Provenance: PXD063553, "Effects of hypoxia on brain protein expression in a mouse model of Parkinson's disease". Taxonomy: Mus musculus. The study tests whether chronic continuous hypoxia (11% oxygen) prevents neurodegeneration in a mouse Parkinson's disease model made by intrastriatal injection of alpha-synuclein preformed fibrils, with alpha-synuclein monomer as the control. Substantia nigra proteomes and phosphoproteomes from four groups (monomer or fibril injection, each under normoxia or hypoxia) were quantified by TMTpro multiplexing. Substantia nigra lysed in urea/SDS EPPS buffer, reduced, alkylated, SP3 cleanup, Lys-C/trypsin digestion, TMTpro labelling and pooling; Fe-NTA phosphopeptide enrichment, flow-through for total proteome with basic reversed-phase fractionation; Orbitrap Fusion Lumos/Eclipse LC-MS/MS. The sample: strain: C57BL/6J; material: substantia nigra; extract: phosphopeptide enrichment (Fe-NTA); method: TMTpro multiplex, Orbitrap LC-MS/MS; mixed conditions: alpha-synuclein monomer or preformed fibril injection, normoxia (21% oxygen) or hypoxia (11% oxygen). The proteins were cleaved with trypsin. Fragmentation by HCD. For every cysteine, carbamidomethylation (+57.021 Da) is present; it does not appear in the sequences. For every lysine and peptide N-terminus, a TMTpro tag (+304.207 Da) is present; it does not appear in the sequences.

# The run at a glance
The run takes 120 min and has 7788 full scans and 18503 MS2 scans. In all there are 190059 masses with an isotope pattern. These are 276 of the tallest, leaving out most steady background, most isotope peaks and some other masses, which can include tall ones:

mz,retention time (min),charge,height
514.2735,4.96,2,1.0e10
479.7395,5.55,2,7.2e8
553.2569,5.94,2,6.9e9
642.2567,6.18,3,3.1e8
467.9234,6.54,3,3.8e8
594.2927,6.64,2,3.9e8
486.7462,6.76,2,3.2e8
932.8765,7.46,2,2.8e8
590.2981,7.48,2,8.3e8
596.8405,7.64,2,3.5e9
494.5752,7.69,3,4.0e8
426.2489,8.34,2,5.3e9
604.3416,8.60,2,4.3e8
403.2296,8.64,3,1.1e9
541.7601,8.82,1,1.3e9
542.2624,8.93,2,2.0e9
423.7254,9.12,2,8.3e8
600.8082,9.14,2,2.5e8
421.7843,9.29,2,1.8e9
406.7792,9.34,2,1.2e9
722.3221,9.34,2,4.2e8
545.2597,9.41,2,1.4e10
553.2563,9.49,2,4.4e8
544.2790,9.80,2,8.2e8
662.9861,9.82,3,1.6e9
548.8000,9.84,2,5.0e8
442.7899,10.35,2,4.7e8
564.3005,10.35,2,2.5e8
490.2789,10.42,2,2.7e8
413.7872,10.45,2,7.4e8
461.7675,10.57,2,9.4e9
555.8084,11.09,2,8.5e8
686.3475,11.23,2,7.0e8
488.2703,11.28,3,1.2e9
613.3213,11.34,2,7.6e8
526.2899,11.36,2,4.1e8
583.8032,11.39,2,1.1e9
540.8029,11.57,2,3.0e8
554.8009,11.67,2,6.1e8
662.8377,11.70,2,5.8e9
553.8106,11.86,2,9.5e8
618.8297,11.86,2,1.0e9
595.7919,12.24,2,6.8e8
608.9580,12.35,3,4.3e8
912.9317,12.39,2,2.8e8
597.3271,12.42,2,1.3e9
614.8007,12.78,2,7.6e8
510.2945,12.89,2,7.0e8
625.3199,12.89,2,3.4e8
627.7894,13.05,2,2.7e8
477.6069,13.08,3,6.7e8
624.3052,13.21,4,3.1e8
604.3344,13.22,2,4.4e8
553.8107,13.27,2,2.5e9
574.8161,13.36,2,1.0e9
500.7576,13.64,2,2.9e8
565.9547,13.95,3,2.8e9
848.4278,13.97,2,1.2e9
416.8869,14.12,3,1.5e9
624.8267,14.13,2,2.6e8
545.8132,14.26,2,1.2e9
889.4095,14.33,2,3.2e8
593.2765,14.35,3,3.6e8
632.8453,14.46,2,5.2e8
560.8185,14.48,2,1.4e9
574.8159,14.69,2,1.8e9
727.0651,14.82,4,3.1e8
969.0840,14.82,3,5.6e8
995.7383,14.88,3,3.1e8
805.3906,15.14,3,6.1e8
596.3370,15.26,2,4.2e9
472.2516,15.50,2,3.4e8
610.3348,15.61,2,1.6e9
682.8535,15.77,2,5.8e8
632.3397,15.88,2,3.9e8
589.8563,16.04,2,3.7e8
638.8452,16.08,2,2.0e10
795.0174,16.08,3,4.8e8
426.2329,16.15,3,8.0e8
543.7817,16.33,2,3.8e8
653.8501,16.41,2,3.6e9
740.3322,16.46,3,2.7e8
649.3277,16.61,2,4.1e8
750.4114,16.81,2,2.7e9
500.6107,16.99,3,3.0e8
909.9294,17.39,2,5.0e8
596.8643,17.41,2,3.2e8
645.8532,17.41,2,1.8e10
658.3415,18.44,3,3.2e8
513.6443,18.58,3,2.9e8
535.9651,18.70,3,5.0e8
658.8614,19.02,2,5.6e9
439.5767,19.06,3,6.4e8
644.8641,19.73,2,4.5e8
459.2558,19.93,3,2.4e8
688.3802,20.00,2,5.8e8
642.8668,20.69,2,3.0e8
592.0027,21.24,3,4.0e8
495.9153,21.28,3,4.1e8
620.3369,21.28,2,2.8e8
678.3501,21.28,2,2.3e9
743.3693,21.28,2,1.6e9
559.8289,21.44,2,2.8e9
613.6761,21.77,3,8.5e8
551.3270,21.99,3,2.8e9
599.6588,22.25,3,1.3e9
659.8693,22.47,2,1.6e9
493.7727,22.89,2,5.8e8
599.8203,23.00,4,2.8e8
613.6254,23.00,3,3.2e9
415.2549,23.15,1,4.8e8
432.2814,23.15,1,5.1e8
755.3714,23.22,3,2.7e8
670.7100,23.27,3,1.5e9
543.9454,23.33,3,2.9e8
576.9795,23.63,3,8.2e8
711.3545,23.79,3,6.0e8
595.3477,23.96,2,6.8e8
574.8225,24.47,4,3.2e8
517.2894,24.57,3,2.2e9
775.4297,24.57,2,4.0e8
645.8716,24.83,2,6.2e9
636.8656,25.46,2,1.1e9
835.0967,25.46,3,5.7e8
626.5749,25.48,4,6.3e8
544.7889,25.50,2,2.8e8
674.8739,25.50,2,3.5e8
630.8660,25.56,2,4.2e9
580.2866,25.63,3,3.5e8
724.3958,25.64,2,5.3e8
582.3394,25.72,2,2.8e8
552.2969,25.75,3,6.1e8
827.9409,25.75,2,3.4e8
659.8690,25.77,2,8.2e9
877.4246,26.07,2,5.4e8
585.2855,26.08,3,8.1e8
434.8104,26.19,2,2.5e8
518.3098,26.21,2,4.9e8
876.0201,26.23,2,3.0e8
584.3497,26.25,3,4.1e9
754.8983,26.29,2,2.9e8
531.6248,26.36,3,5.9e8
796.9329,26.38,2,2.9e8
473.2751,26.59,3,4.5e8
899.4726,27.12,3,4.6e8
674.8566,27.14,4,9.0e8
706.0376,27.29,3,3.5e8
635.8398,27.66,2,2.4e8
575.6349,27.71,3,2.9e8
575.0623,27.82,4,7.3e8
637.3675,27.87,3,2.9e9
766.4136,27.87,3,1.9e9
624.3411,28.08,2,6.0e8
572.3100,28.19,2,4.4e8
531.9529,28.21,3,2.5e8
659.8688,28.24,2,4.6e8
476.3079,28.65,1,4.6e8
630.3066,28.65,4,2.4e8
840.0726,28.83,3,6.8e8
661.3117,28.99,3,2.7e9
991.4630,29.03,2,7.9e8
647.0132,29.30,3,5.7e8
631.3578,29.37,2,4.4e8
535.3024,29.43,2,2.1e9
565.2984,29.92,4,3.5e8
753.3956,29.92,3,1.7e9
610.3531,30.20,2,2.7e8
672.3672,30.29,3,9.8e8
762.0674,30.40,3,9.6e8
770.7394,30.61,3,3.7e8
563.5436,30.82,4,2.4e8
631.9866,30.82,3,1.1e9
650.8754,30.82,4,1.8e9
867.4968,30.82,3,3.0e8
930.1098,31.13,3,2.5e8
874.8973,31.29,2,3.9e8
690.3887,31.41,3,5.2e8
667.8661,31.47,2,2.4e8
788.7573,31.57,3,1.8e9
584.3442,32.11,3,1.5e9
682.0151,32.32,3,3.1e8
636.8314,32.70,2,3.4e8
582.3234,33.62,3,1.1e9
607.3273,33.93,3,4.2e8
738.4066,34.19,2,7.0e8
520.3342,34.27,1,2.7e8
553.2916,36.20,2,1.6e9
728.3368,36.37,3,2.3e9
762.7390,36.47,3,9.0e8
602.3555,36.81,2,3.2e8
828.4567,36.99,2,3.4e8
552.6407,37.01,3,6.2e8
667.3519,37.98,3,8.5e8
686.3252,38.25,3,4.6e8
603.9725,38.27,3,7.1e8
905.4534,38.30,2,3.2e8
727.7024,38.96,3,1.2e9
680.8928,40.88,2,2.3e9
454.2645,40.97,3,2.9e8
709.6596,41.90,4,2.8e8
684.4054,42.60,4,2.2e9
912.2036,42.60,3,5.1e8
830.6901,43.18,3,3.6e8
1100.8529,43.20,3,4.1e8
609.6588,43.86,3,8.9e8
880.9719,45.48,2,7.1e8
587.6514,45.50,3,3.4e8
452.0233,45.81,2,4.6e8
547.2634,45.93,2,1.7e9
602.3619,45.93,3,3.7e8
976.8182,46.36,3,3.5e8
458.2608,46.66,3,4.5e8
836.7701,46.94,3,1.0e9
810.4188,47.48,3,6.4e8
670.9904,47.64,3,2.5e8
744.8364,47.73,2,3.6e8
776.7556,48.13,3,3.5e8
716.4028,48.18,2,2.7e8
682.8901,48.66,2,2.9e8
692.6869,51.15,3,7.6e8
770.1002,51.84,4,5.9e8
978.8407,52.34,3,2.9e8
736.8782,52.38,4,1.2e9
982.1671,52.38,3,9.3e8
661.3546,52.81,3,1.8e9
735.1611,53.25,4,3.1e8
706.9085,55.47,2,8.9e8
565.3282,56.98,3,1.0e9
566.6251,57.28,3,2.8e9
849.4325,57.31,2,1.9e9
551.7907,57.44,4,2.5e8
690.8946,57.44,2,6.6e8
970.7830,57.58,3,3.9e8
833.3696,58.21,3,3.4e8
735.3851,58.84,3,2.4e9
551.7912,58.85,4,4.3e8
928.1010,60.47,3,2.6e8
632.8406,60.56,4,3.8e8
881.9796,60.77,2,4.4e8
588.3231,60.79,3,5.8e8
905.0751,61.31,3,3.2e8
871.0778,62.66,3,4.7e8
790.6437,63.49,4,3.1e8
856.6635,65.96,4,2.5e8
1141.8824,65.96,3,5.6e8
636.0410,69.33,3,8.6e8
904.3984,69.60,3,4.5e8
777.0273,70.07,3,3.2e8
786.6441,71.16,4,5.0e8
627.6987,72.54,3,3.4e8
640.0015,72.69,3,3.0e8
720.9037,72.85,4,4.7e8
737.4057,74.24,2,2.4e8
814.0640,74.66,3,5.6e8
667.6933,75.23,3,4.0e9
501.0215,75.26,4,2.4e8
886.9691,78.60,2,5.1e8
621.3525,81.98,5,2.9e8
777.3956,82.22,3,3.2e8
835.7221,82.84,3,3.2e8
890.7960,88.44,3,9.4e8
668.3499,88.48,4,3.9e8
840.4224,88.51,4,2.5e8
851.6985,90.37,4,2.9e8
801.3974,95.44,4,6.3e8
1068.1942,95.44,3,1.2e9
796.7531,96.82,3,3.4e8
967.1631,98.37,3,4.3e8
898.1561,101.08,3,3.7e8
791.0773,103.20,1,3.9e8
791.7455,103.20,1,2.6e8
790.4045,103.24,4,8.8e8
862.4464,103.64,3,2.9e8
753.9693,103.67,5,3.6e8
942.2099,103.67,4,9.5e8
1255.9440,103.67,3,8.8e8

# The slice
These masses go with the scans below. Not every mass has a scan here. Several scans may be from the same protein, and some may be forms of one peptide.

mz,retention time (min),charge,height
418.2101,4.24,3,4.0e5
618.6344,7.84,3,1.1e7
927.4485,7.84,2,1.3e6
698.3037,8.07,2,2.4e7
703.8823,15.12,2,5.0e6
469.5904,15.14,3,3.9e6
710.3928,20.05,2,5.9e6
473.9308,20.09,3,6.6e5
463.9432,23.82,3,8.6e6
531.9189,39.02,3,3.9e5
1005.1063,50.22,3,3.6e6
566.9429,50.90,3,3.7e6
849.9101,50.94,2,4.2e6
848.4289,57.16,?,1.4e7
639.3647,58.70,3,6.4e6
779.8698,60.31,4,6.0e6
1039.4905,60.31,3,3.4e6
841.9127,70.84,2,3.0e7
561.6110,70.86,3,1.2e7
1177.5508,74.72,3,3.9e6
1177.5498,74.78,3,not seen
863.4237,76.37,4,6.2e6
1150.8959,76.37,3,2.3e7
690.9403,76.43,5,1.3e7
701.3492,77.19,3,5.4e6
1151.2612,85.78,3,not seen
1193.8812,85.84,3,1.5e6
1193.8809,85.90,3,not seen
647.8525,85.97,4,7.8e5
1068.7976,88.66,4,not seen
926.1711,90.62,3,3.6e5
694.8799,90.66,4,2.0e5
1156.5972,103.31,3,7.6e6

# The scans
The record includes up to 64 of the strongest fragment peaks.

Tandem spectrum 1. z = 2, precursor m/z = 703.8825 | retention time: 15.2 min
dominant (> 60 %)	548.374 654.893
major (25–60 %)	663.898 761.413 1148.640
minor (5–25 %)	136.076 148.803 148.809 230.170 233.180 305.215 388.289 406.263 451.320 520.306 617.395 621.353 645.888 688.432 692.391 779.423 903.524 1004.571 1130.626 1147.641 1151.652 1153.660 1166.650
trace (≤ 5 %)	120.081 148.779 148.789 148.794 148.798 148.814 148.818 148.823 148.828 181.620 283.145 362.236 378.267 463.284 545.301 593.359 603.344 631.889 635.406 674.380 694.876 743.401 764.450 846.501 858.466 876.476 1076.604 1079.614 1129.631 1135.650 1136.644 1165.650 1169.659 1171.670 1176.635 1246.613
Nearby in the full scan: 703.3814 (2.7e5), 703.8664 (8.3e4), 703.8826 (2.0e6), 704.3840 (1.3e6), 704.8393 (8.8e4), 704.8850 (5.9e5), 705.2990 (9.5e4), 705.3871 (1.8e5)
ID: TGGTAS(ph)PK
Est. probability: 99%
Alternatives: n/a
Fragment annotation:
  451.320 y1+
  548.374 y2+
  406.263 b1+
  463.284 b2+
  520.306 b3+
  621.353 b4+
  692.391 b5+
  617.395 y3-H3PO4+
  688.432 y4-H3PO4+
  846.501 y6-H3PO4+
  903.524 y7-H3PO4+
  603.344 b4-H2O+
  674.380 b5-H2O+
  761.413 b6-H3PO4+
  858.466 b7-H3PO4+
  378.267 a1+
  593.359 a4+
  654.893 precursor-H3PO4++
  694.876 precursor-H2O++
  305.215 cleaved tag

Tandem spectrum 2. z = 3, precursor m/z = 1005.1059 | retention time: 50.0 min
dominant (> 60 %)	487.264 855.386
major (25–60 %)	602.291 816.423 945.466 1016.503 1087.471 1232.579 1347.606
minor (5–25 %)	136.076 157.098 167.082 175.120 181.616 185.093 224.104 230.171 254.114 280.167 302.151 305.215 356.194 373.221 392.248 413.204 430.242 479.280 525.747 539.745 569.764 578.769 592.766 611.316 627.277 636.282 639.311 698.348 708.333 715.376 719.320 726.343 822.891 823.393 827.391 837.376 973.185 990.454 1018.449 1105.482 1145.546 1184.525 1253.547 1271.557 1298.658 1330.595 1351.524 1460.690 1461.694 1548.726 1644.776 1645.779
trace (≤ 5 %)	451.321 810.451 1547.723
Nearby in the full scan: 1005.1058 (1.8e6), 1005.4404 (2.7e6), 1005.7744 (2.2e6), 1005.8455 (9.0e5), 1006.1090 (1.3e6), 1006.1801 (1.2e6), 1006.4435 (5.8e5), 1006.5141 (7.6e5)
ID: SSCSEYS(ph)PSPSLDSEAETLDGGPTR
Est. probability: 80%
Alternatives: SSCSEYSPS(ph)PSLDSEAETLDGGPTR - 20%
The doubt is over which residue is modified.
Fragment annotation (first sequence):
  175.120 y1+
  373.221 y3+
  430.242 y4+
  487.264 y5+
  602.291 y6+
  715.376 y7+
  816.423 y8+
  945.466 y9+
  1016.503 y10+
  1145.546 y11+
  1232.579 y12+
  1347.606 y13+
  1460.690 y14+
  1547.723 y15+
  1644.776 y16+
  822.891 y16++
  392.248 b1+
  479.280 b2+
  639.311 b3+
  726.343 b4+
  855.386 b5+
  1018.449 b6+
  356.194 y3-NH3+
  698.348 y7-NH3+
  708.333 b4-H2O+
  837.376 b5-H2O+
  1087.471 b7-H3PO4+
  1184.525 b8-H3PO4+
  1271.557 b9-H3PO4+
  1351.524 b9-H2O+
  611.316 a3+
  827.391 a5+
  990.454 a6+
  157.098 internal PS-CO
  167.082 internal PS-H2O
  185.093 internal PS
  413.204 internal PSLD
  136.076 imm. Y
  305.215 cleaved tag
  823.393 y16++ iso1
  1461.694 y14+ iso1
  1645.779 y16+ iso1

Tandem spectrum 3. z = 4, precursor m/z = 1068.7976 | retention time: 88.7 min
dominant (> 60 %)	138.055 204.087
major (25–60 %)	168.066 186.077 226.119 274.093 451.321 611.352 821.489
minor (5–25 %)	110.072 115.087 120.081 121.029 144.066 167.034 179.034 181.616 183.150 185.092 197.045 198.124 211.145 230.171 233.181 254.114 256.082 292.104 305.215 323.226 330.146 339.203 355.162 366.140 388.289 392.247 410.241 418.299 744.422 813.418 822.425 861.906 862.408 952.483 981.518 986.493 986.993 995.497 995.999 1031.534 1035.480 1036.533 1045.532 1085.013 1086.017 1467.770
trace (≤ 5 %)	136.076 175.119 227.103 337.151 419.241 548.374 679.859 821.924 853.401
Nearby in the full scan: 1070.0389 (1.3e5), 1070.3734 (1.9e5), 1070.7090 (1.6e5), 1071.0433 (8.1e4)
ID: SPSVS(ph)PDRGSTPTSPYSVPQIAPLPSSTLCPICK
Est. probability: 35%
Alternatives: SPS(ph)VSPDRGSTPTSPYSVPQIAPLPSSTLCPICK - 10%; SPSVSPDRGSTPTS(ph)PYSVPQIAPLPSSTLCPICK - 5%
The doubt is over which residue is modified.
Fragment annotation (first sequence):
  451.321 y1+
  611.352 y2+
  821.489 y4+
  981.518 y5+
  392.247 b1+
  744.422 b5-H3PO4+
  821.924 b14-H3PO4++
  861.906 b14-H2O++
  995.497 b17-H3PO4++
  1035.480 b17-H2O++
  1085.013 b18-H2O++
  339.203 internal PQI
  410.241 internal PQIA
  136.076 imm. Y
  305.215 cleaved tag
  822.425 b14-H3PO4++ iso1
  862.408 b14-H2O++ iso1

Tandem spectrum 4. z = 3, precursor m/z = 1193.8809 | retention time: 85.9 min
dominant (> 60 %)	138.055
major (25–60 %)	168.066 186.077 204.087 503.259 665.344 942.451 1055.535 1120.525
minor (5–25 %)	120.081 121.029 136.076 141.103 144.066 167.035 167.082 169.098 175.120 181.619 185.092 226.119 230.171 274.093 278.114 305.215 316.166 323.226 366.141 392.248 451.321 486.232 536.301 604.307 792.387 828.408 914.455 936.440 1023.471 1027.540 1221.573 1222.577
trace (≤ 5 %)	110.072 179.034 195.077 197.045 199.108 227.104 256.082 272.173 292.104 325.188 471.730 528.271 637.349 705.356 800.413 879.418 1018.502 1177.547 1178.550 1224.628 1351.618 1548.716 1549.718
ID: SGSEYNLPAFMSLYS(ph)PTETPSGSSTTPSSGR
Est. probability: 75%
Alternatives: SGSEYNLPAFMS(ph)LYSPTETPSGSSTTPSSGR - 20%
The doubt is over which residue is modified.
Fragment annotation (first sequence):
  175.120 y1+
  503.259 y5+
  604.307 y6+
  705.356 y7+
  792.387 y8+
  879.418 y9+
  936.440 y10+
  1023.471 y11+
  1120.525 y12+
  1221.573 y13+
  1548.716 y16+
  392.248 b1+
  536.301 b3+
  665.344 b4+
  828.408 b5+
  942.451 b6+
  1055.535 b7+
  486.232 y5-NH3+
  637.349 a4+
  800.413 a5+
  914.455 a6+
  1027.540 a7+
  316.166 internal PAF
  325.188 internal NLP
  120.081 imm. F
  136.076 imm. Y
  305.215 cleaved tag
  1222.577 y13+ iso1
  1549.718 y16+ iso1

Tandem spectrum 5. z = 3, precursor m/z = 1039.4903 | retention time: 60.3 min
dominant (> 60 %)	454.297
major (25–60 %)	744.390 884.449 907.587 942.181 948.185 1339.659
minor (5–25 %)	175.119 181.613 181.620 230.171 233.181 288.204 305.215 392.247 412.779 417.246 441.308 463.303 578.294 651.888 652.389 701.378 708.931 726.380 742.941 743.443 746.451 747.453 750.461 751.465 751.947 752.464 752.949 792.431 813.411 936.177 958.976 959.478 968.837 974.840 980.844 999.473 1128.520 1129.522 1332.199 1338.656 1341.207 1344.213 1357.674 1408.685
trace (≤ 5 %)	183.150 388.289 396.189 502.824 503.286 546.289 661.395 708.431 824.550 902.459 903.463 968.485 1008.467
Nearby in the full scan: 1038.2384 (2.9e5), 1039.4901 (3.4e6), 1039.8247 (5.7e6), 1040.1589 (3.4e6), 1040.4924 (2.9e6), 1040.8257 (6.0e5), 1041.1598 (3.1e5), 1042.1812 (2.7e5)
ID: SKT(ph)PPSNLS(ph)PIEDAS(ph)PTEELR
Est. probability: 98%
Alternatives: n/a
Fragment annotation:
  175.119 y1+
  288.204 y2+
  417.246 y3+
  546.289 y4+
  744.390 y6+
  392.247 b1+
  824.550 b2+
  412.779 b2++
  503.286 b3++
  726.380 y6-H2O+
  813.411 y7-H3PO4+
  884.449 y8-H3PO4+
  999.473 y9-H3PO4+
  1128.520 y10-H3PO4+
  1338.656 y12-H3PO4+
  907.587 b3-H3PO4+
  454.297 b3-H3PO4++
  502.824 b4-H3PO4++
  651.888 b7-H3PO4++
  708.431 b8-H3PO4++
  396.189 internal PPSN
  305.215 cleaved tag
  652.389 b7-H3PO4++ iso1
  1129.522 y10-H3PO4+ iso1

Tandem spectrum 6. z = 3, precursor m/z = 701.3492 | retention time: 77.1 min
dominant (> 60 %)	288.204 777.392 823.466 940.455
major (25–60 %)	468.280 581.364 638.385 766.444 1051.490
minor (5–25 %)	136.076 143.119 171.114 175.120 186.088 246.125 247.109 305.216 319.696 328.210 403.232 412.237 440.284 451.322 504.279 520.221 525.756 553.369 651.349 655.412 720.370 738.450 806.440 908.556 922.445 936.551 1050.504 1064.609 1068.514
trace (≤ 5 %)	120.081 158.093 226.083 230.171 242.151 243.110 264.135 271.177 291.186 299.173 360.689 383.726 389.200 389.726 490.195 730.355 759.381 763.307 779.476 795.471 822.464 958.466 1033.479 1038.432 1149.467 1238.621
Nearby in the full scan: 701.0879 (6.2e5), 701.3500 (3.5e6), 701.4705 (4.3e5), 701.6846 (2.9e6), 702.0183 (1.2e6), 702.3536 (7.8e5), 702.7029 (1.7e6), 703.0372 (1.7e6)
ID: YLGQGLQYGS(ph)FTDLR
Est. probability: 99%
Alternatives: n/a
Fragment annotation:
  175.120 y1+
  288.204 y2+
  403.232 y3+
  504.279 y4+
  651.349 y5+
  1038.432 y8+
  468.280 b1+
  581.364 b2+
  638.385 b3+
  766.444 b4+
  823.466 b5+
  936.551 b6+
  1064.609 b7+
  158.093 y1-NH3+
  271.177 y2-NH3+
  720.370 y6-H3PO4+
  360.689 y6-H3PO4++
  777.392 y7-H3PO4+
  389.200 y7-H3PO4++
  940.455 y8-H3PO4+
  1068.514 y9-H3PO4+
  1149.467 y9-NH3+
  1238.621 y11-H3PO4+
  806.440 b5-NH3+
  440.284 a1+
  553.369 a2+
  738.450 a4+
  795.471 a5+
  908.556 a6+
  143.119 internal LG-CO
  171.114 internal LG
  186.088 internal GQ
  242.151 internal LQ
  243.110 internal GQG
  299.173 internal LGQ
  120.081 imm. F
  136.076 imm. Y
  305.216 cleaved tag

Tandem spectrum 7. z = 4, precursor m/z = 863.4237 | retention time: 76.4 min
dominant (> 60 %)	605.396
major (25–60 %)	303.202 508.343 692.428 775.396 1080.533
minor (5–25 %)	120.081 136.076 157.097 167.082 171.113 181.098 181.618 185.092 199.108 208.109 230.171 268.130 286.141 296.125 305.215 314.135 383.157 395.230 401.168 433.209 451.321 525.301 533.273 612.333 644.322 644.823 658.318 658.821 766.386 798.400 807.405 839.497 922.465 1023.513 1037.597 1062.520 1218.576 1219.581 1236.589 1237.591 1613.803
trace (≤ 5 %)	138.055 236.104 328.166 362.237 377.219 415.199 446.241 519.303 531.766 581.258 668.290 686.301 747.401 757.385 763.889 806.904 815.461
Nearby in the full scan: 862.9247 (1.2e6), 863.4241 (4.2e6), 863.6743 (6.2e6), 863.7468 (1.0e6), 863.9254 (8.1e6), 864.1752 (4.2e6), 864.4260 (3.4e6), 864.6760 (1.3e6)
ID: GYSYFTGSS(ph)PPLSPSTPSESPTFSPGK
Est. probability: 45%
Alternatives: GYSYFTGSSPPLS(ph)PSTPSESPTFSPGK - 20%; GYSYFTGSSPPLSPSTPSES(ph)PTFSPGK - 10%; GYSYFTGS(ph)SPPLSPSTPSESPTFSPGK - 10%
The doubt is over which residue is modified.
Fragment annotation (first sequence):
  451.321 y1+
  508.343 y2+
  605.396 y3+
  303.202 y3++
  692.428 y4+
  839.497 y5+
  1037.597 y7+
  519.303 y7++
  362.237 b1+
  525.301 b2+
  612.333 b3+
  775.396 b4+
  922.465 b5+
  1023.513 b6+
  1080.533 b7+
  757.385 b4-H2O+
  1062.520 b7-H2O+
  1236.589 b9-H3PO4+
  747.401 a4+
  157.097 internal SP-CO
  167.082 internal SP-H2O
  171.113 internal TP-CO
  181.098 internal TP-H2O
  185.092 internal SP
  199.108 internal TP
  268.130 internal PST-H2O
  286.141 internal PST
  296.125 internal PSE-H2O
  314.135 internal PSE
  395.230 internal PPLS
  401.168 internal PSES
  433.209 internal SPTF
  120.081 imm. F
  136.076 imm. Y
  305.215 cleaved tag
  1237.591 b9-H3PO4+ iso1

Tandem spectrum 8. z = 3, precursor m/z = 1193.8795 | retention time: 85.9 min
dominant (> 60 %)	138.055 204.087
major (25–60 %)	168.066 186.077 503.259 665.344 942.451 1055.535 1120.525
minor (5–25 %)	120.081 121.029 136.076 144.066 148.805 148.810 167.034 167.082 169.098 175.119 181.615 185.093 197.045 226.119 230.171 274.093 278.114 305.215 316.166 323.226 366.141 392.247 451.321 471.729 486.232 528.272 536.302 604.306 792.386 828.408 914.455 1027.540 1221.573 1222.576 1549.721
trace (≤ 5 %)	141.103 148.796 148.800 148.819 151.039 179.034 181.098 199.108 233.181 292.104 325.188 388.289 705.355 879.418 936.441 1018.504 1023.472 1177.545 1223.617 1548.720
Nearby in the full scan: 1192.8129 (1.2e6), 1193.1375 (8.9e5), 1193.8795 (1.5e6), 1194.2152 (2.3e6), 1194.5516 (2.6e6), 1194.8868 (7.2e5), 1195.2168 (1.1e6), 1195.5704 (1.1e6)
ID: SGSEYNLPAFMSLYS(ph)PTETPSGSSTTPSSGR
Est. probability: 75%
Alternatives: SGSEYNLPAFMS(ph)LYSPTETPSGSSTTPSSGR - 20%
The doubt is over which residue is modified.
Fragment annotation (first sequence):
  175.119 y1+
  503.259 y5+
  604.306 y6+
  705.355 y7+
  792.386 y8+
  879.418 y9+
  936.441 y10+
  1023.472 y11+
  1120.525 y12+
  1221.573 y13+
  1548.720 y16+
  392.247 b1+
  536.302 b3+
  665.344 b4+
  828.408 b5+
  942.451 b6+
  1055.535 b7+
  1223.617 b9+
  486.232 y5-NH3+
  914.455 a6+
  1027.540 a7+
  316.166 internal PAF
  325.188 internal NLP
  120.081 imm. F
  136.076 imm. Y
  305.215 cleaved tag
  1222.576 y13+ iso1
  1549.721 y16+ iso1

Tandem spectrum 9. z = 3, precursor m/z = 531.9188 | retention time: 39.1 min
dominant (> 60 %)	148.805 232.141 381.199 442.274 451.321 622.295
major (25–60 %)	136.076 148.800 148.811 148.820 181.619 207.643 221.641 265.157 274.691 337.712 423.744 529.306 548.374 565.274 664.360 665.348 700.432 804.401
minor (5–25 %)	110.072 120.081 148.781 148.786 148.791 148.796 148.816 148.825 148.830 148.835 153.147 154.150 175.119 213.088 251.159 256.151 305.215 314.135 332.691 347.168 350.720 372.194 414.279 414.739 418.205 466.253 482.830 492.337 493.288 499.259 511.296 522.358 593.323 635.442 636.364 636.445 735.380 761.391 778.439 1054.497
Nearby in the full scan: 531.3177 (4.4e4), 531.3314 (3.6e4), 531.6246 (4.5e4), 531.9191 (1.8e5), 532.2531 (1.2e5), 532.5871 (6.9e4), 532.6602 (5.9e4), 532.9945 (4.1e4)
ID: HSYS(ph)LGFADGR
Est. probability: 99%
Alternatives: n/a
Fragment annotation:
  175.119 y1+
  232.141 y2+
  347.168 y3+
  418.205 y4+
  565.274 y5+
  622.295 y6+
  735.380 y7+
  442.274 b1+
  221.641 b1++
  529.306 b2+
  265.157 b2++
  804.401 y8-H3PO4+
  1054.497 y10-H3PO4+
  511.296 b2-H2O+
  256.151 b2-H2O++
  761.391 b4-H3PO4+
  381.199 b4-H3PO4++
  466.253 b6-H3PO4++
  414.279 a1+
  499.259 precursor-H3PO4+++
  110.072 imm. H
  120.081 imm. F
  136.076 imm. Y
  305.215 cleaved tag

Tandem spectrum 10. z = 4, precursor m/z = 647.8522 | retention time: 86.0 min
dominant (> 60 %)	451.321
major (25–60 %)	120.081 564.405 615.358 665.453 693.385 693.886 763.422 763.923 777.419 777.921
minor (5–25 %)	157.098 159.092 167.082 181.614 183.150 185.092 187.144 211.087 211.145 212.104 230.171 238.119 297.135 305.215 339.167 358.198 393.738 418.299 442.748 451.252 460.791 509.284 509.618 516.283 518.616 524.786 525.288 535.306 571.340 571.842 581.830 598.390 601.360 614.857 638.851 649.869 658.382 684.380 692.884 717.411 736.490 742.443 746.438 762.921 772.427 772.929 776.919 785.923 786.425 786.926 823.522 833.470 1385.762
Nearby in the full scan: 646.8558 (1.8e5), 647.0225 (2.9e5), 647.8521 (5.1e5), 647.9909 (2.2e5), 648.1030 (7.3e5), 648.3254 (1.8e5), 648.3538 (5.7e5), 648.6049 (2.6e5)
ID: RPPEMLLSSS(ph)WPSATLK
Est. probability: 70%
Alternatives: RPPEMLLSS(ph)SWPSATLK - 25%
The doubt is over which residue is modified.
Fragment annotation (first sequence):
  451.321 y1+
  564.405 y2+
  665.453 y3+
  736.490 y4+
  823.522 y5+
  460.791 y6++
  571.340 b7++
  614.857 b8++
  692.884 b10-H3PO4++
  785.923 b11-H3PO4++
  159.092 imm. W
  305.215 cleaved tag
  615.358 b8++ iso1
  693.385 b10-H3PO4++ iso1
  693.886 b10-H3PO4++ iso2

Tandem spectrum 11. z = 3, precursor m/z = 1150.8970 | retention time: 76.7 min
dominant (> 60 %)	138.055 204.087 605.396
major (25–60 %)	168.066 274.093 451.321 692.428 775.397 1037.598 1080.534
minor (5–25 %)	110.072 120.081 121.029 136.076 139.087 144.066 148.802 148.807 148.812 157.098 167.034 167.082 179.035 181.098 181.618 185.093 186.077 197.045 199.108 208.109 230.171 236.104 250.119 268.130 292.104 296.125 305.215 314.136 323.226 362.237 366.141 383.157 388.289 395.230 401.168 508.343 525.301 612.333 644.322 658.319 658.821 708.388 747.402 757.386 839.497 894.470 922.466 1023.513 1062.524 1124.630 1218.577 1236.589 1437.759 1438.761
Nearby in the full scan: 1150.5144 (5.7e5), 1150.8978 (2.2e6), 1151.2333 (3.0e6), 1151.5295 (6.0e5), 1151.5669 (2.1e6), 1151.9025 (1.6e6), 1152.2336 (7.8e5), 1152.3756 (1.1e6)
ID: GYSYFTGSS(ph)PPLSPSTPSESPTFSPGK
Est. probability: 60%
Alternatives: GYSYFTGSSPPLS(ph)PSTPSESPTFSPGK - 15%; GYSYFTGS(ph)SPPLSPSTPSESPTFSPGK - 15%; GYSYFTGSSPPLSPST(ph)PSESPTFSPGK - 5%
The doubt is over which residue is modified.
Fragment annotation (first sequence):
  451.321 y1+
  508.343 y2+
  605.396 y3+
  692.428 y4+
  839.497 y5+
  1037.598 y7+
  1124.630 y8+
  1437.759 y11+
  362.237 b1+
  525.301 b2+
  612.333 b3+
  775.397 b4+
  922.466 b5+
  1023.513 b6+
  1080.534 b7+
  757.386 b4-H2O+
  1062.524 b7-H2O+
  1236.589 b9-H3PO4+
  747.402 a4+
  894.470 a5+
  157.098 internal SP-CO
  167.082 internal SP-H2O
  181.098 internal TP-H2O
  185.093 internal SP
  199.108 internal TP
  296.125 internal PSE-H2O
  314.136 internal PSE
  395.230 internal PPLS
  401.168 internal PSES
  120.081 imm. F
  136.076 imm. Y
  305.215 cleaved tag
  1438.761 y11+ iso1

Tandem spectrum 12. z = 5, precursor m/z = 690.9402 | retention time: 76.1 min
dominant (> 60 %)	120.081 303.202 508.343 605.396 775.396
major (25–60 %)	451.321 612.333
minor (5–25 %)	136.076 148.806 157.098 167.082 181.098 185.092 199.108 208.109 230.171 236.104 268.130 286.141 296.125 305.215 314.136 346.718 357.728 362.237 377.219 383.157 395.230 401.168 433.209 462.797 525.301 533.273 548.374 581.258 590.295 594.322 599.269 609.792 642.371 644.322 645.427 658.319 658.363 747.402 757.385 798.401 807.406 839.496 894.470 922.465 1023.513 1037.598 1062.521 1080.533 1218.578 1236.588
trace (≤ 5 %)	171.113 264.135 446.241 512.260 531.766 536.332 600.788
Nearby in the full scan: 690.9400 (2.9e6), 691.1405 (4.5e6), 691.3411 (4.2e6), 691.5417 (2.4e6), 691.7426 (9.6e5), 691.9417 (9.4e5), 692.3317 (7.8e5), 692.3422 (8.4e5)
ID: GYSYFTGSS(ph)PPLSPSTPSESPTFSPGK
Est. probability: 50%
Alternatives: GYSYFTGSSPPLS(ph)PSTPSESPTFSPGK - 15%; GYSYFTGS(ph)SPPLSPSTPSESPTFSPGK - 10%; GYSYFTGSSPPLSPSTPSES(ph)PTFSPGK - 10%
The doubt is over which residue is modified.
Fragment annotation (first sequence):
  451.321 y1+
  508.343 y2+
  605.396 y3+
  303.202 y3++
  346.718 y4++
  839.496 y5+
  1037.598 y7+
  362.237 b1+
  525.301 b2+
  612.333 b3+
  775.396 b4+
  922.465 b5+
  1023.513 b6+
  1080.533 b7+
  594.322 b3-H2O+
  757.385 b4-H2O+
  1062.521 b7-H2O+
  1236.588 b9-H3PO4+
  747.402 a4+
  894.470 a5+
  157.098 internal SP-CO
  167.082 internal SP-H2O
  171.113 internal TP-CO
  181.098 internal TP-H2O
  185.092 internal SP
  199.108 internal TP
  268.130 internal PST-H2O
  286.141 internal PST
  296.125 internal PSE-H2O
  314.136 internal PSE
  395.230 internal PPLS
  401.168 internal PSES
  433.209 internal SPTF
  599.269 internal PSTPSE
  120.081 imm. F
  136.076 imm. Y
  305.215 cleaved tag

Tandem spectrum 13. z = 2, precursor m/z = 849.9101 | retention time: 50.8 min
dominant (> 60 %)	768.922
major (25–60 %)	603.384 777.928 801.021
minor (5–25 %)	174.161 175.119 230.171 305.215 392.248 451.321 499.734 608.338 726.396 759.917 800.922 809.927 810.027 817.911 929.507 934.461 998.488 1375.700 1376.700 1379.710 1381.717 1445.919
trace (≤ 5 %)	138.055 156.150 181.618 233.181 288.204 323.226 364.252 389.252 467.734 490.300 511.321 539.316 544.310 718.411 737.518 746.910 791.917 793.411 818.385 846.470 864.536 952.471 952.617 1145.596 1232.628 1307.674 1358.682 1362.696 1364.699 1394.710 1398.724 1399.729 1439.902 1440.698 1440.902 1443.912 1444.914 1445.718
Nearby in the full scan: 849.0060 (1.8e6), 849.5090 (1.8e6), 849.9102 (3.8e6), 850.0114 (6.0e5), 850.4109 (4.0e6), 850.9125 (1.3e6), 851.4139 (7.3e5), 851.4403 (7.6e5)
ID: SFS(ph)M(ox)QDLTTIR
Est. probability: 99%
Alternatives: n/a
Fragment annotation:
  175.119 y1+
  288.204 y2+
  389.252 y3+
  490.300 y4+
  603.384 y5+
  718.411 y6+
  846.470 y7+
  392.248 b1+
  539.316 b2+
  929.507 y8-CH4SO+
  608.338 b3-H3PO4+
  364.252 a1+
  511.321 a2+
  800.922 precursor-H3PO4++
  817.911 precursor-CH4SO++
  305.215 cleaved tag

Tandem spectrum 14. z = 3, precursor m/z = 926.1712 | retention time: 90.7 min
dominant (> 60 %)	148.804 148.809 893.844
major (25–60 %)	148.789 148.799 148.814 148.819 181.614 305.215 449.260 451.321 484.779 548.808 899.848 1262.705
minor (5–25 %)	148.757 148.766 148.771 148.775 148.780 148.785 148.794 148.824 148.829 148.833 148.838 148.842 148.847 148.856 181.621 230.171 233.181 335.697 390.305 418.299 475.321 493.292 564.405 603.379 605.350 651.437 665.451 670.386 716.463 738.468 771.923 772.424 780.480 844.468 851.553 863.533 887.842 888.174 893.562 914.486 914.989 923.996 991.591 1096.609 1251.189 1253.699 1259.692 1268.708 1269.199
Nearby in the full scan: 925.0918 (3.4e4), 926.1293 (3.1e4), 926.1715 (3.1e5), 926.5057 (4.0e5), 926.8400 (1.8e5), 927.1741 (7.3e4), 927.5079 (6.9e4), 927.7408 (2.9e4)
ID: LGQLFQGPGRDS(ph)AVDLSSLK
Est. probability: 99%
Alternatives: n/a
Fragment annotation:
  451.321 y1+
  564.405 y2+
  651.437 y3+
  738.468 y4+
  851.553 y5+
  418.299 b1+
  475.321 b2+
  603.379 b3+
  716.463 b4+
  863.533 b5+
  991.591 b6+
  844.468 y14-H3PO4++
  771.923 b12-H3PO4++
  914.486 b15-H3PO4++
  390.305 a1+
  305.215 cleaved tag
  914.989 b15-H3PO4++ iso1

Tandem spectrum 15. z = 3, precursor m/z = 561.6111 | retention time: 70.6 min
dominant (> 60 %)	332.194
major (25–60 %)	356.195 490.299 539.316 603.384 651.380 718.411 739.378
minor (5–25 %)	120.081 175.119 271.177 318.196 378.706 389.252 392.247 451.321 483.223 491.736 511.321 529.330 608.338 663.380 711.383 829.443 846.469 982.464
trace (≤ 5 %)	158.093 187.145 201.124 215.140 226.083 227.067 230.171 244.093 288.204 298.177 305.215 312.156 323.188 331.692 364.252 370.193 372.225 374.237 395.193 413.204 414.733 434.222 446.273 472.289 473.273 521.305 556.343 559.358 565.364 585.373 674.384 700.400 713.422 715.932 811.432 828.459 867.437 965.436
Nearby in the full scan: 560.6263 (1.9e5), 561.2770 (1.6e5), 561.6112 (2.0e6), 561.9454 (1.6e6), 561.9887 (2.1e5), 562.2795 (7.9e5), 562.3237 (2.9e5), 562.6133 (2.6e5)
Compared with scan 13, this peptide measures about 15.99 Da lighter. The peaks in common include that scan's b2+, y1+, y2+, y3+, y4+, y5+, y6+ and y7+.
ID: SFS(ph)MQDLTTIR
Est. probability: 99%
Alternatives: n/a
Fragment annotation:
  175.119 y1+
  288.204 y2+
  389.252 y3+
  490.299 y4+
  603.384 y5+
  718.411 y6+
  846.469 y7+
  392.247 b1+
  539.316 b2+
  158.093 y1-NH3+
  271.177 y2-NH3+
  372.225 y3-NH3+
  472.289 y4-H2O+
  473.273 y4-NH3+
  585.373 y5-H2O+
  700.400 y6-H2O+
  828.459 y7-H2O+
  829.443 y7-NH3+
  414.733 y7-H2O++
  521.305 b2-H2O+
  608.338 b3-H3PO4+
  739.378 b4-H3PO4+
  867.437 b5-H3PO4+
  982.464 b6-H3PO4+
  364.252 a1+
  511.321 a2+
  187.145 internal LT-CO
  215.140 internal LT
  244.093 internal QD
  120.081 imm. F
  305.215 cleaved tag

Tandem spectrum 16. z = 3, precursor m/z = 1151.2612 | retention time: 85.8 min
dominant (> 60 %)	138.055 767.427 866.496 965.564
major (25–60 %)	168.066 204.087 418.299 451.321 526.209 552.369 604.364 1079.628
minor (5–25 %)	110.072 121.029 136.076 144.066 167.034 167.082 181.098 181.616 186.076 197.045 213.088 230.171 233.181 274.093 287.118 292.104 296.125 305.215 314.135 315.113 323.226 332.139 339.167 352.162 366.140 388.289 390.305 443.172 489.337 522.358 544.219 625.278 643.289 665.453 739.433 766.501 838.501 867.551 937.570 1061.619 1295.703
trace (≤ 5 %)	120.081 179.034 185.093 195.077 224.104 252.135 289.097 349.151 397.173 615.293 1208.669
ID: LADYVVPGCQTVLS(ph)PTASEPDTTLTK
Est. probability: 75%
Alternatives: LADYVVPGCQT(ph)VLSPTASEPDTTLTK - 10%; LADYVVPGCQTVLSPT(ph)ASEPDTTLTK - 10%
The doubt is over which residue is modified.
Fragment annotation (first sequence):
  451.321 y1+
  552.369 y2+
  665.453 y3+
  766.501 y4+
  867.551 y5+
  1079.628 y7+
  1208.669 y8+
  1295.703 y9+
  418.299 b1+
  489.337 b2+
  604.364 b3+
  767.427 b4+
  866.496 b5+
  965.564 b6+
  1061.619 y7-H2O+
  390.305 a1+
  739.433 a4+
  838.501 a5+
  937.570 a6+
  185.093 internal PD-CO
  213.088 internal PD
  289.097 internal CQ
  296.125 internal SEP-H2O
  314.135 internal SEP
  315.113 internal PGC
  443.172 internal PGCQ
  544.219 internal PGCQT
  643.289 internal PGCQTV
  136.076 imm. Y
  305.215 cleaved tag

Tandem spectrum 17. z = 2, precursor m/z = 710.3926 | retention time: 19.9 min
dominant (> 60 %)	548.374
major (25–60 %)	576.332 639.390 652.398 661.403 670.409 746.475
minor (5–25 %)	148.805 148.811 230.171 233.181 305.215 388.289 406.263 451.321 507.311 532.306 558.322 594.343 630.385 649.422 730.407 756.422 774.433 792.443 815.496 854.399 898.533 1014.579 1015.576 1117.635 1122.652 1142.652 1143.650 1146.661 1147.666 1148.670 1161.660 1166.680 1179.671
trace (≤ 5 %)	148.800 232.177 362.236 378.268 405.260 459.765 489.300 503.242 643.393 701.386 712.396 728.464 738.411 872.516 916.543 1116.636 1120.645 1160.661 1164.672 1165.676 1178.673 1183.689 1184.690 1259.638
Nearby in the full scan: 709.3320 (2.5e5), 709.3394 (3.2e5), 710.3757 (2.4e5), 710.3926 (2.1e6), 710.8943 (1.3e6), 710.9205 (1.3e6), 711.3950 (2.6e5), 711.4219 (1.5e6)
ID: TTS(ph)PTPK
Est. probability: 99%
Alternatives: n/a
Fragment annotation:
  451.321 y1+
  548.374 y2+
  649.422 y3+
  746.475 y4+
  406.263 b1+
  507.311 b2+
  728.464 y4-H2O+
  815.496 y5-H3PO4+
  916.543 y6-H3PO4+
  489.300 b2-H2O+
  576.332 b3-H3PO4+
  774.433 b5-H3PO4+
  854.399 b5-H2O+
  378.268 a1+
  661.403 precursor-H3PO4++
  701.386 precursor-H2O++
  305.215 cleaved tag

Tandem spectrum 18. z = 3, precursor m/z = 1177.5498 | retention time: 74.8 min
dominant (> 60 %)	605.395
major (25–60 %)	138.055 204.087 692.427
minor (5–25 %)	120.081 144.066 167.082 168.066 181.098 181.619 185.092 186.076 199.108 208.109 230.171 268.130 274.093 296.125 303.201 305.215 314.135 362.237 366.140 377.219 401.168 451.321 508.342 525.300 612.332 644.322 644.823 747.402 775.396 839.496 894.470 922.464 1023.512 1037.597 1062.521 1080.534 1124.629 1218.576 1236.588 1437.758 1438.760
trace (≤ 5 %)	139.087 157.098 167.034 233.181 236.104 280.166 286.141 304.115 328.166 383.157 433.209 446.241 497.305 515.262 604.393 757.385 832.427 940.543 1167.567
ID: GYSYFTGSS(ph)PPLS(ph)PSTPSESPTFSPGK
Est. probability: 60%
Alternatives: GYSYFTGSS(ph)PPLSPST(ph)PSESPTFSPGK - 15%; GYSYFTGSS(ph)PPLSPS(ph)TPSESPTFSPGK - 10%; GYSYFTGSSPPLS(ph)PST(ph)PSESPTFSPGK - 5%
The doubt is over which residue is modified.
Fragment annotation (first sequence):
  451.321 y1+
  508.342 y2+
  605.395 y3+
  303.201 y3++
  692.427 y4+
  839.496 y5+
  940.543 y6+
  1037.597 y7+
  1124.629 y8+
  1437.758 y11+
  362.237 b1+
  525.300 b2+
  612.332 b3+
  775.396 b4+
  922.464 b5+
  1023.512 b6+
  1080.534 b7+
  1167.567 b8+
  757.385 b4-H2O+
  1062.521 b7-H2O+
  1236.588 b9-H3PO4+
  497.305 a2+
  747.402 a4+
  894.470 a5+
  157.098 internal PS-CO
  167.082 internal PS-H2O
  181.098 internal TP-H2O
  185.092 internal PS
  199.108 internal TP
  268.130 internal PST-H2O
  286.141 internal PST
  296.125 internal PSE-H2O
  304.115 internal SES
  314.135 internal PSE
  401.168 internal PSES
  433.209 internal SPTF
  120.081 imm. F
  305.215 cleaved tag
  1438.760 y11+ iso1

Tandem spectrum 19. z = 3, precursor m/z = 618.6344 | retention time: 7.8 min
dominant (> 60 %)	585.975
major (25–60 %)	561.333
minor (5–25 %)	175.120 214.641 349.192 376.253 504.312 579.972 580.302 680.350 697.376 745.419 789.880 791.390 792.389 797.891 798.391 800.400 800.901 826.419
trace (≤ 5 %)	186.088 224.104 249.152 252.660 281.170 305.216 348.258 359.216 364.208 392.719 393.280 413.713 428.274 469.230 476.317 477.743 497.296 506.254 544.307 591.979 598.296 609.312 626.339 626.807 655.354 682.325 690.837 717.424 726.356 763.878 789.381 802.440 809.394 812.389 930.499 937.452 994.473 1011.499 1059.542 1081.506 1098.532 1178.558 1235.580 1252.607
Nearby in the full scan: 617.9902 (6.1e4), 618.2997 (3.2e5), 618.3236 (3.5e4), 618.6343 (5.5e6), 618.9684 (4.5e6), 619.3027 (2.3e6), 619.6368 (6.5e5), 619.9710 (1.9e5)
ID: AQGPSGQEAES(ph)PRR
Est. probability: 99%
Alternatives: n/a
Fragment annotation:
  175.120 y1+
  428.274 y3+
  214.641 y3++
  376.253 b1+
  504.312 b2+
  561.333 b3+
  745.419 b5+
  802.440 b6+
  930.499 b7+
  1059.542 b8+
  497.296 y4-H3PO4+
  249.152 y4-H3PO4++
  626.339 y5-H3PO4+
  697.376 y6-H3PO4+
  349.192 y6-H3PO4++
  826.419 y7-H3PO4+
  413.713 y7-H3PO4++
  477.743 y8-H3PO4++
  1011.499 y9-H3PO4+
  506.254 y9-H3PO4++
  1098.532 y10-H3PO4+
  598.296 y11-H3PO4++
  1252.607 y12-H3PO4+
  626.807 y12-H3PO4++
  690.837 y13-H3PO4++
  544.307 b3-NH3+
  348.258 a1+
  476.317 a2+
  717.424 a5+
  585.975 precursor-H3PO4+++
  186.088 internal QG
  305.216 cleaved tag

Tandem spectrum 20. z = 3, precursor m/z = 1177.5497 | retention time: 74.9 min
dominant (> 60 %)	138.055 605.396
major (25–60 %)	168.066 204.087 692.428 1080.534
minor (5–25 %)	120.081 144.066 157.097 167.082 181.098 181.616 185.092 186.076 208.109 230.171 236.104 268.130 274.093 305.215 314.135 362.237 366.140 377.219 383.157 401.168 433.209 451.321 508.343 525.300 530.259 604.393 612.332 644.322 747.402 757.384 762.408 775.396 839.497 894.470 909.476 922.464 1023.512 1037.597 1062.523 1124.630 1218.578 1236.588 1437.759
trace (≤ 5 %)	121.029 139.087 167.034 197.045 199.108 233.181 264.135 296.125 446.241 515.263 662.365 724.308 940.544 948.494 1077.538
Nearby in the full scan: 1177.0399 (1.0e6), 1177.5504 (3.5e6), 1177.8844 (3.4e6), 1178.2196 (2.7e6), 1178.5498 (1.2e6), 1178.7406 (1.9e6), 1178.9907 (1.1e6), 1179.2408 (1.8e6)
ID: GYSYFTGSS(ph)PPLS(ph)PSTPSESPTFSPGK
Est. probability: 50%
Alternatives: GYSYFTGSS(ph)PPLSPST(ph)PSESPTFSPGK - 15%; GYSYFTGS(ph)SPPLS(ph)PSTPSESPTFSPGK - 10%; GYSYFTGSS(ph)PPLSPS(ph)TPSESPTFSPGK - 10%
The doubt is over which residue is modified.
Fragment annotation (first sequence):
  451.321 y1+
  508.343 y2+
  605.396 y3+
  692.428 y4+
  839.497 y5+
  940.544 y6+
  1037.597 y7+
  1124.630 y8+
  1437.759 y11+
  362.237 b1+
  525.300 b2+
  612.332 b3+
  775.396 b4+
  922.464 b5+
  1023.512 b6+
  1080.534 b7+
  757.384 b4-H2O+
  1062.523 b7-H2O+
  1236.588 b9-H3PO4+
  747.402 a4+
  894.470 a5+
  157.097 internal PS-CO
  167.082 internal PS-H2O
  181.098 internal TP-H2O
  185.092 internal PS
  199.108 internal TP
  296.125 internal PSE-H2O
  314.135 internal PSE
  401.168 internal PSES
  433.209 internal SPTF
  530.259 internal PTFSP
  120.081 imm. F
  305.215 cleaved tag

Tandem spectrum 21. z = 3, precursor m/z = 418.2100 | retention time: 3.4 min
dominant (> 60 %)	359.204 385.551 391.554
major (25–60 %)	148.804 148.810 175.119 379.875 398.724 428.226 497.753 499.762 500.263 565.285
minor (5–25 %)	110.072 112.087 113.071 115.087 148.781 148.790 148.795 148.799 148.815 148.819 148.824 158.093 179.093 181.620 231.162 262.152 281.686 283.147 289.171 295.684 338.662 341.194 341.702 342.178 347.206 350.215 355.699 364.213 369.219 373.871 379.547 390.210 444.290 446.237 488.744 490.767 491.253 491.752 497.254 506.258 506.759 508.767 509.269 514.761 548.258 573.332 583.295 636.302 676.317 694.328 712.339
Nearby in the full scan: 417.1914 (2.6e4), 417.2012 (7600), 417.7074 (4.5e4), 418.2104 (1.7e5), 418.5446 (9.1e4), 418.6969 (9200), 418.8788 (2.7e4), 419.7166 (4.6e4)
ID: REHS(ph)PSR
Est. probability: 99%
Alternatives: n/a
Fragment annotation:
  175.119 y1+
  262.152 y2+
  359.204 y3+
  231.162 b1++
  295.684 b2++
  364.213 b3++
  158.093 y1-NH3+
  341.194 y3-H2O+
  342.178 y3-NH3+
  428.226 y4-H3PO4+
  565.285 y5-H3PO4+
  283.147 y5-H3PO4++
  694.328 y6-H3PO4+
  573.332 b2-NH3+
  355.699 b3-NH3++
  398.724 b4-H3PO4++
  490.767 b6-H3PO4++
  385.551 precursor-H3PO4+++
  110.072 imm. H
  112.087 imm. R-NH3

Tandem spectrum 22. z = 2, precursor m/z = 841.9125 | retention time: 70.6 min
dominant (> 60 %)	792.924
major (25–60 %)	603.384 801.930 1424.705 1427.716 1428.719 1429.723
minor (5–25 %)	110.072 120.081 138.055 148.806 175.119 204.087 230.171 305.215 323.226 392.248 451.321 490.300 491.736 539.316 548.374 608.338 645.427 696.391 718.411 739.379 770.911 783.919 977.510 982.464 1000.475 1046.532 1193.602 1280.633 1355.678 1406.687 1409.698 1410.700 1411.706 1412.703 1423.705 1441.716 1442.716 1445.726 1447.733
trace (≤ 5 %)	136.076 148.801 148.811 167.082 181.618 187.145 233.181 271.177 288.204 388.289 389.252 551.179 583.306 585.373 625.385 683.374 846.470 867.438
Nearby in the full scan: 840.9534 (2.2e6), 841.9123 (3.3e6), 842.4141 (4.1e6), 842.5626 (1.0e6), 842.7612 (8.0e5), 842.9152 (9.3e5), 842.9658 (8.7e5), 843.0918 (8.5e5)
Same neutral mass as scan 15, in a different charge state and at about the same time. The peaks in common include that scan's b2+, y1+, y2+, y3+, y4+, y5+, y6+ and y7+.
ID: SFS(ph)MQDLTTIR
Est. probability: 99%
Alternatives: n/a
Fragment annotation:
  175.119 y1+
  288.204 y2+
  389.252 y3+
  490.300 y4+
  603.384 y5+
  718.411 y6+
  846.470 y7+
  977.510 y8+
  392.248 b1+
  539.316 b2+
  271.177 y2-NH3+
  585.373 y5-H2O+
  1046.532 y9-H3PO4+
  1193.602 y10-H3PO4+
  608.338 b3-H3PO4+
  739.379 b4-H3PO4+
  867.438 b5-H3PO4+
  982.464 b6-H3PO4+
  792.924 precursor-H3PO4++
  120.081 imm. F
  305.215 cleaved tag

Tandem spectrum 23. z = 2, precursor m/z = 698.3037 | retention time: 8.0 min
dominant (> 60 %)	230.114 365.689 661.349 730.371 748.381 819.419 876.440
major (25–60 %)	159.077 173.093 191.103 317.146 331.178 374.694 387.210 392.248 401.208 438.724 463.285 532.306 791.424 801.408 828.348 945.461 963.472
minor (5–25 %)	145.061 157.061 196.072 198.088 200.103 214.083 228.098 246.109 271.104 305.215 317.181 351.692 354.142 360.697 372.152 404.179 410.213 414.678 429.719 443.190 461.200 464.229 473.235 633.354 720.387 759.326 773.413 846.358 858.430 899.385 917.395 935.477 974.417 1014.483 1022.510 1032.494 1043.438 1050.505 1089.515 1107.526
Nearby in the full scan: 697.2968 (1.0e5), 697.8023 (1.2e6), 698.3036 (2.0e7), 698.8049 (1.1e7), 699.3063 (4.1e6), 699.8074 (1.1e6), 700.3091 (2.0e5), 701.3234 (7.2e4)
ID: SAS(ph)ESAGSSGTA
Est. probability: 99%
Alternatives: n/a
Fragment annotation:
  191.103 y2+
  392.248 b1+
  463.285 b2+
  759.326 b4+
  846.358 b5+
  917.395 b6+
  974.417 b7+
  173.093 y2-H2O+
  230.114 y3-H2O+
  317.146 y4-H2O+
  404.179 y5-H2O+
  461.200 y6-H2O+
  532.306 b3-H3PO4+
  661.349 b4-H3PO4+
  748.381 b5-H3PO4+
  828.348 b5-H2O+
  819.419 b6-H3PO4+
  899.385 b6-H2O+
  876.440 b7-H3PO4+
  963.472 b8-H3PO4+
  1043.438 b8-H2O+
  1050.505 b9-H3PO4+
  1107.526 b10-H3PO4+
  145.061 internal GS
  159.077 internal SA
  228.098 internal SGT-H2O
  246.109 internal SGT
  305.215 cleaved tag

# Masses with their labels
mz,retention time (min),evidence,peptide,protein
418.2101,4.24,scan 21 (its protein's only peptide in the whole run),REHS(ph)PSR,Prpf38b (rests on one peptide)
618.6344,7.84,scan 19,AQGPSGQEAES(ph)PRR,Bsn
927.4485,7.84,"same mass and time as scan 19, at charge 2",AQGPSGQEAES(ph)PRR,Bsn
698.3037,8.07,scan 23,SAS(ph)ESAGSSGTA,Reep1
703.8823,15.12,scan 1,TGGTAS(ph)PK,Bsn
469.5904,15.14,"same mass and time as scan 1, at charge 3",TGGTAS(ph)PK,Bsn
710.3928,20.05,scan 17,TTS(ph)PTPK,Bsn
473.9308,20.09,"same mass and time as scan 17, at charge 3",TTS(ph)PTPK,Bsn
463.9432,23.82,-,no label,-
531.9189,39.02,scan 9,HSYS(ph)LGFADGR,Bsn
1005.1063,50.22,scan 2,SSCSEYS(ph)PSPSLDSEAETLDGGPTR (site uncertain),Bsn
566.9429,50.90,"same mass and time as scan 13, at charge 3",SFS(ph)M(ox)QDLTTIR,Reep1
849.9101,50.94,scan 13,SFS(ph)M(ox)QDLTTIR,Reep1
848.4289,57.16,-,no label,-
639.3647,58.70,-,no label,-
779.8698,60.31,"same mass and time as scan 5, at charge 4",SKT(ph)PPSNLS(ph)PIEDAS(ph)PTEELR,Bsn
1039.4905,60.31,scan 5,SKT(ph)PPSNLS(ph)PIEDAS(ph)PTEELR,Bsn
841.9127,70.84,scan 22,SFS(ph)MQDLTTIR,Reep1
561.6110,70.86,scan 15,SFS(ph)MQDLTTIR,Reep1
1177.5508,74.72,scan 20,GYSYFTGSS(ph)PPLS(ph)PSTPSESPTFSPGK (site uncertain),Bsn
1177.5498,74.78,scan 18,GYSYFTGSS(ph)PPLS(ph)PSTPSESPTFSPGK (site uncertain),Bsn
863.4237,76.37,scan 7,GYSYFTGSS(ph)PPLSPSTPSESPTFSPGK (site uncertain),Bsn
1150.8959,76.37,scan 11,GYSYFTGSS(ph)PPLSPSTPSESPTFSPGK (site uncertain),Bsn
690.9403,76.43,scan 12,GYSYFTGSS(ph)PPLSPSTPSESPTFSPGK (site uncertain),Bsn
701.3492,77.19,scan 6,YLGQGLQYGS(ph)FTDLR,Bsn
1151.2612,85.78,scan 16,LADYVVPGCQTVLS(ph)PTASEPDTTLTK (site uncertain),Hectd4
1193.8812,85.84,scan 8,SGSEYNLPAFMSLYS(ph)PTETPSGSSTTPSSGR (site uncertain),Bsn
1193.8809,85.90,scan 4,SGSEYNLPAFMSLYS(ph)PTETPSGSSTTPSSGR (site uncertain),Bsn
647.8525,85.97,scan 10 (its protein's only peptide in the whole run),RPPEMLLSSS(ph)WPSATLK (site uncertain),Prr18 (rests on one peptide)
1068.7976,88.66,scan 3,SPSVS(ph)PDRGSTPTSPYSVPQIAPLPSSTLCPICK (only a guess),"Bsn, if the peptide is right"
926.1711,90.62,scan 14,LGQLFQGPGRDS(ph)AVDLSSLK,Bsn
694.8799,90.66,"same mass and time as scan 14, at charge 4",LGQLFQGPGRDS(ph)AVDLSSLK,Bsn
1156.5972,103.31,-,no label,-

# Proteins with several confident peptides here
- Scans 1, 2, 4, 5, 6, 7, 8, 9, 11, 12, 14, 17, 18, 19 and 20: 10 peptides of Protein bassoon (Bsn, O88737). These scans cover residues 88-94, 111-124, 430-437, 1100-1120, 1131-1155, 1159-1189, 1474-1500 and 2006-2051 of its 3942 residues. Scan 3 may belong here too.
- Scans 13, 15, 22 and 23: 2 peptides of Receptor expression-enhancing protein 1 (Reep1, Q8BGH4). These scans cover residues 150-160 and 190-201 of its 201 residues.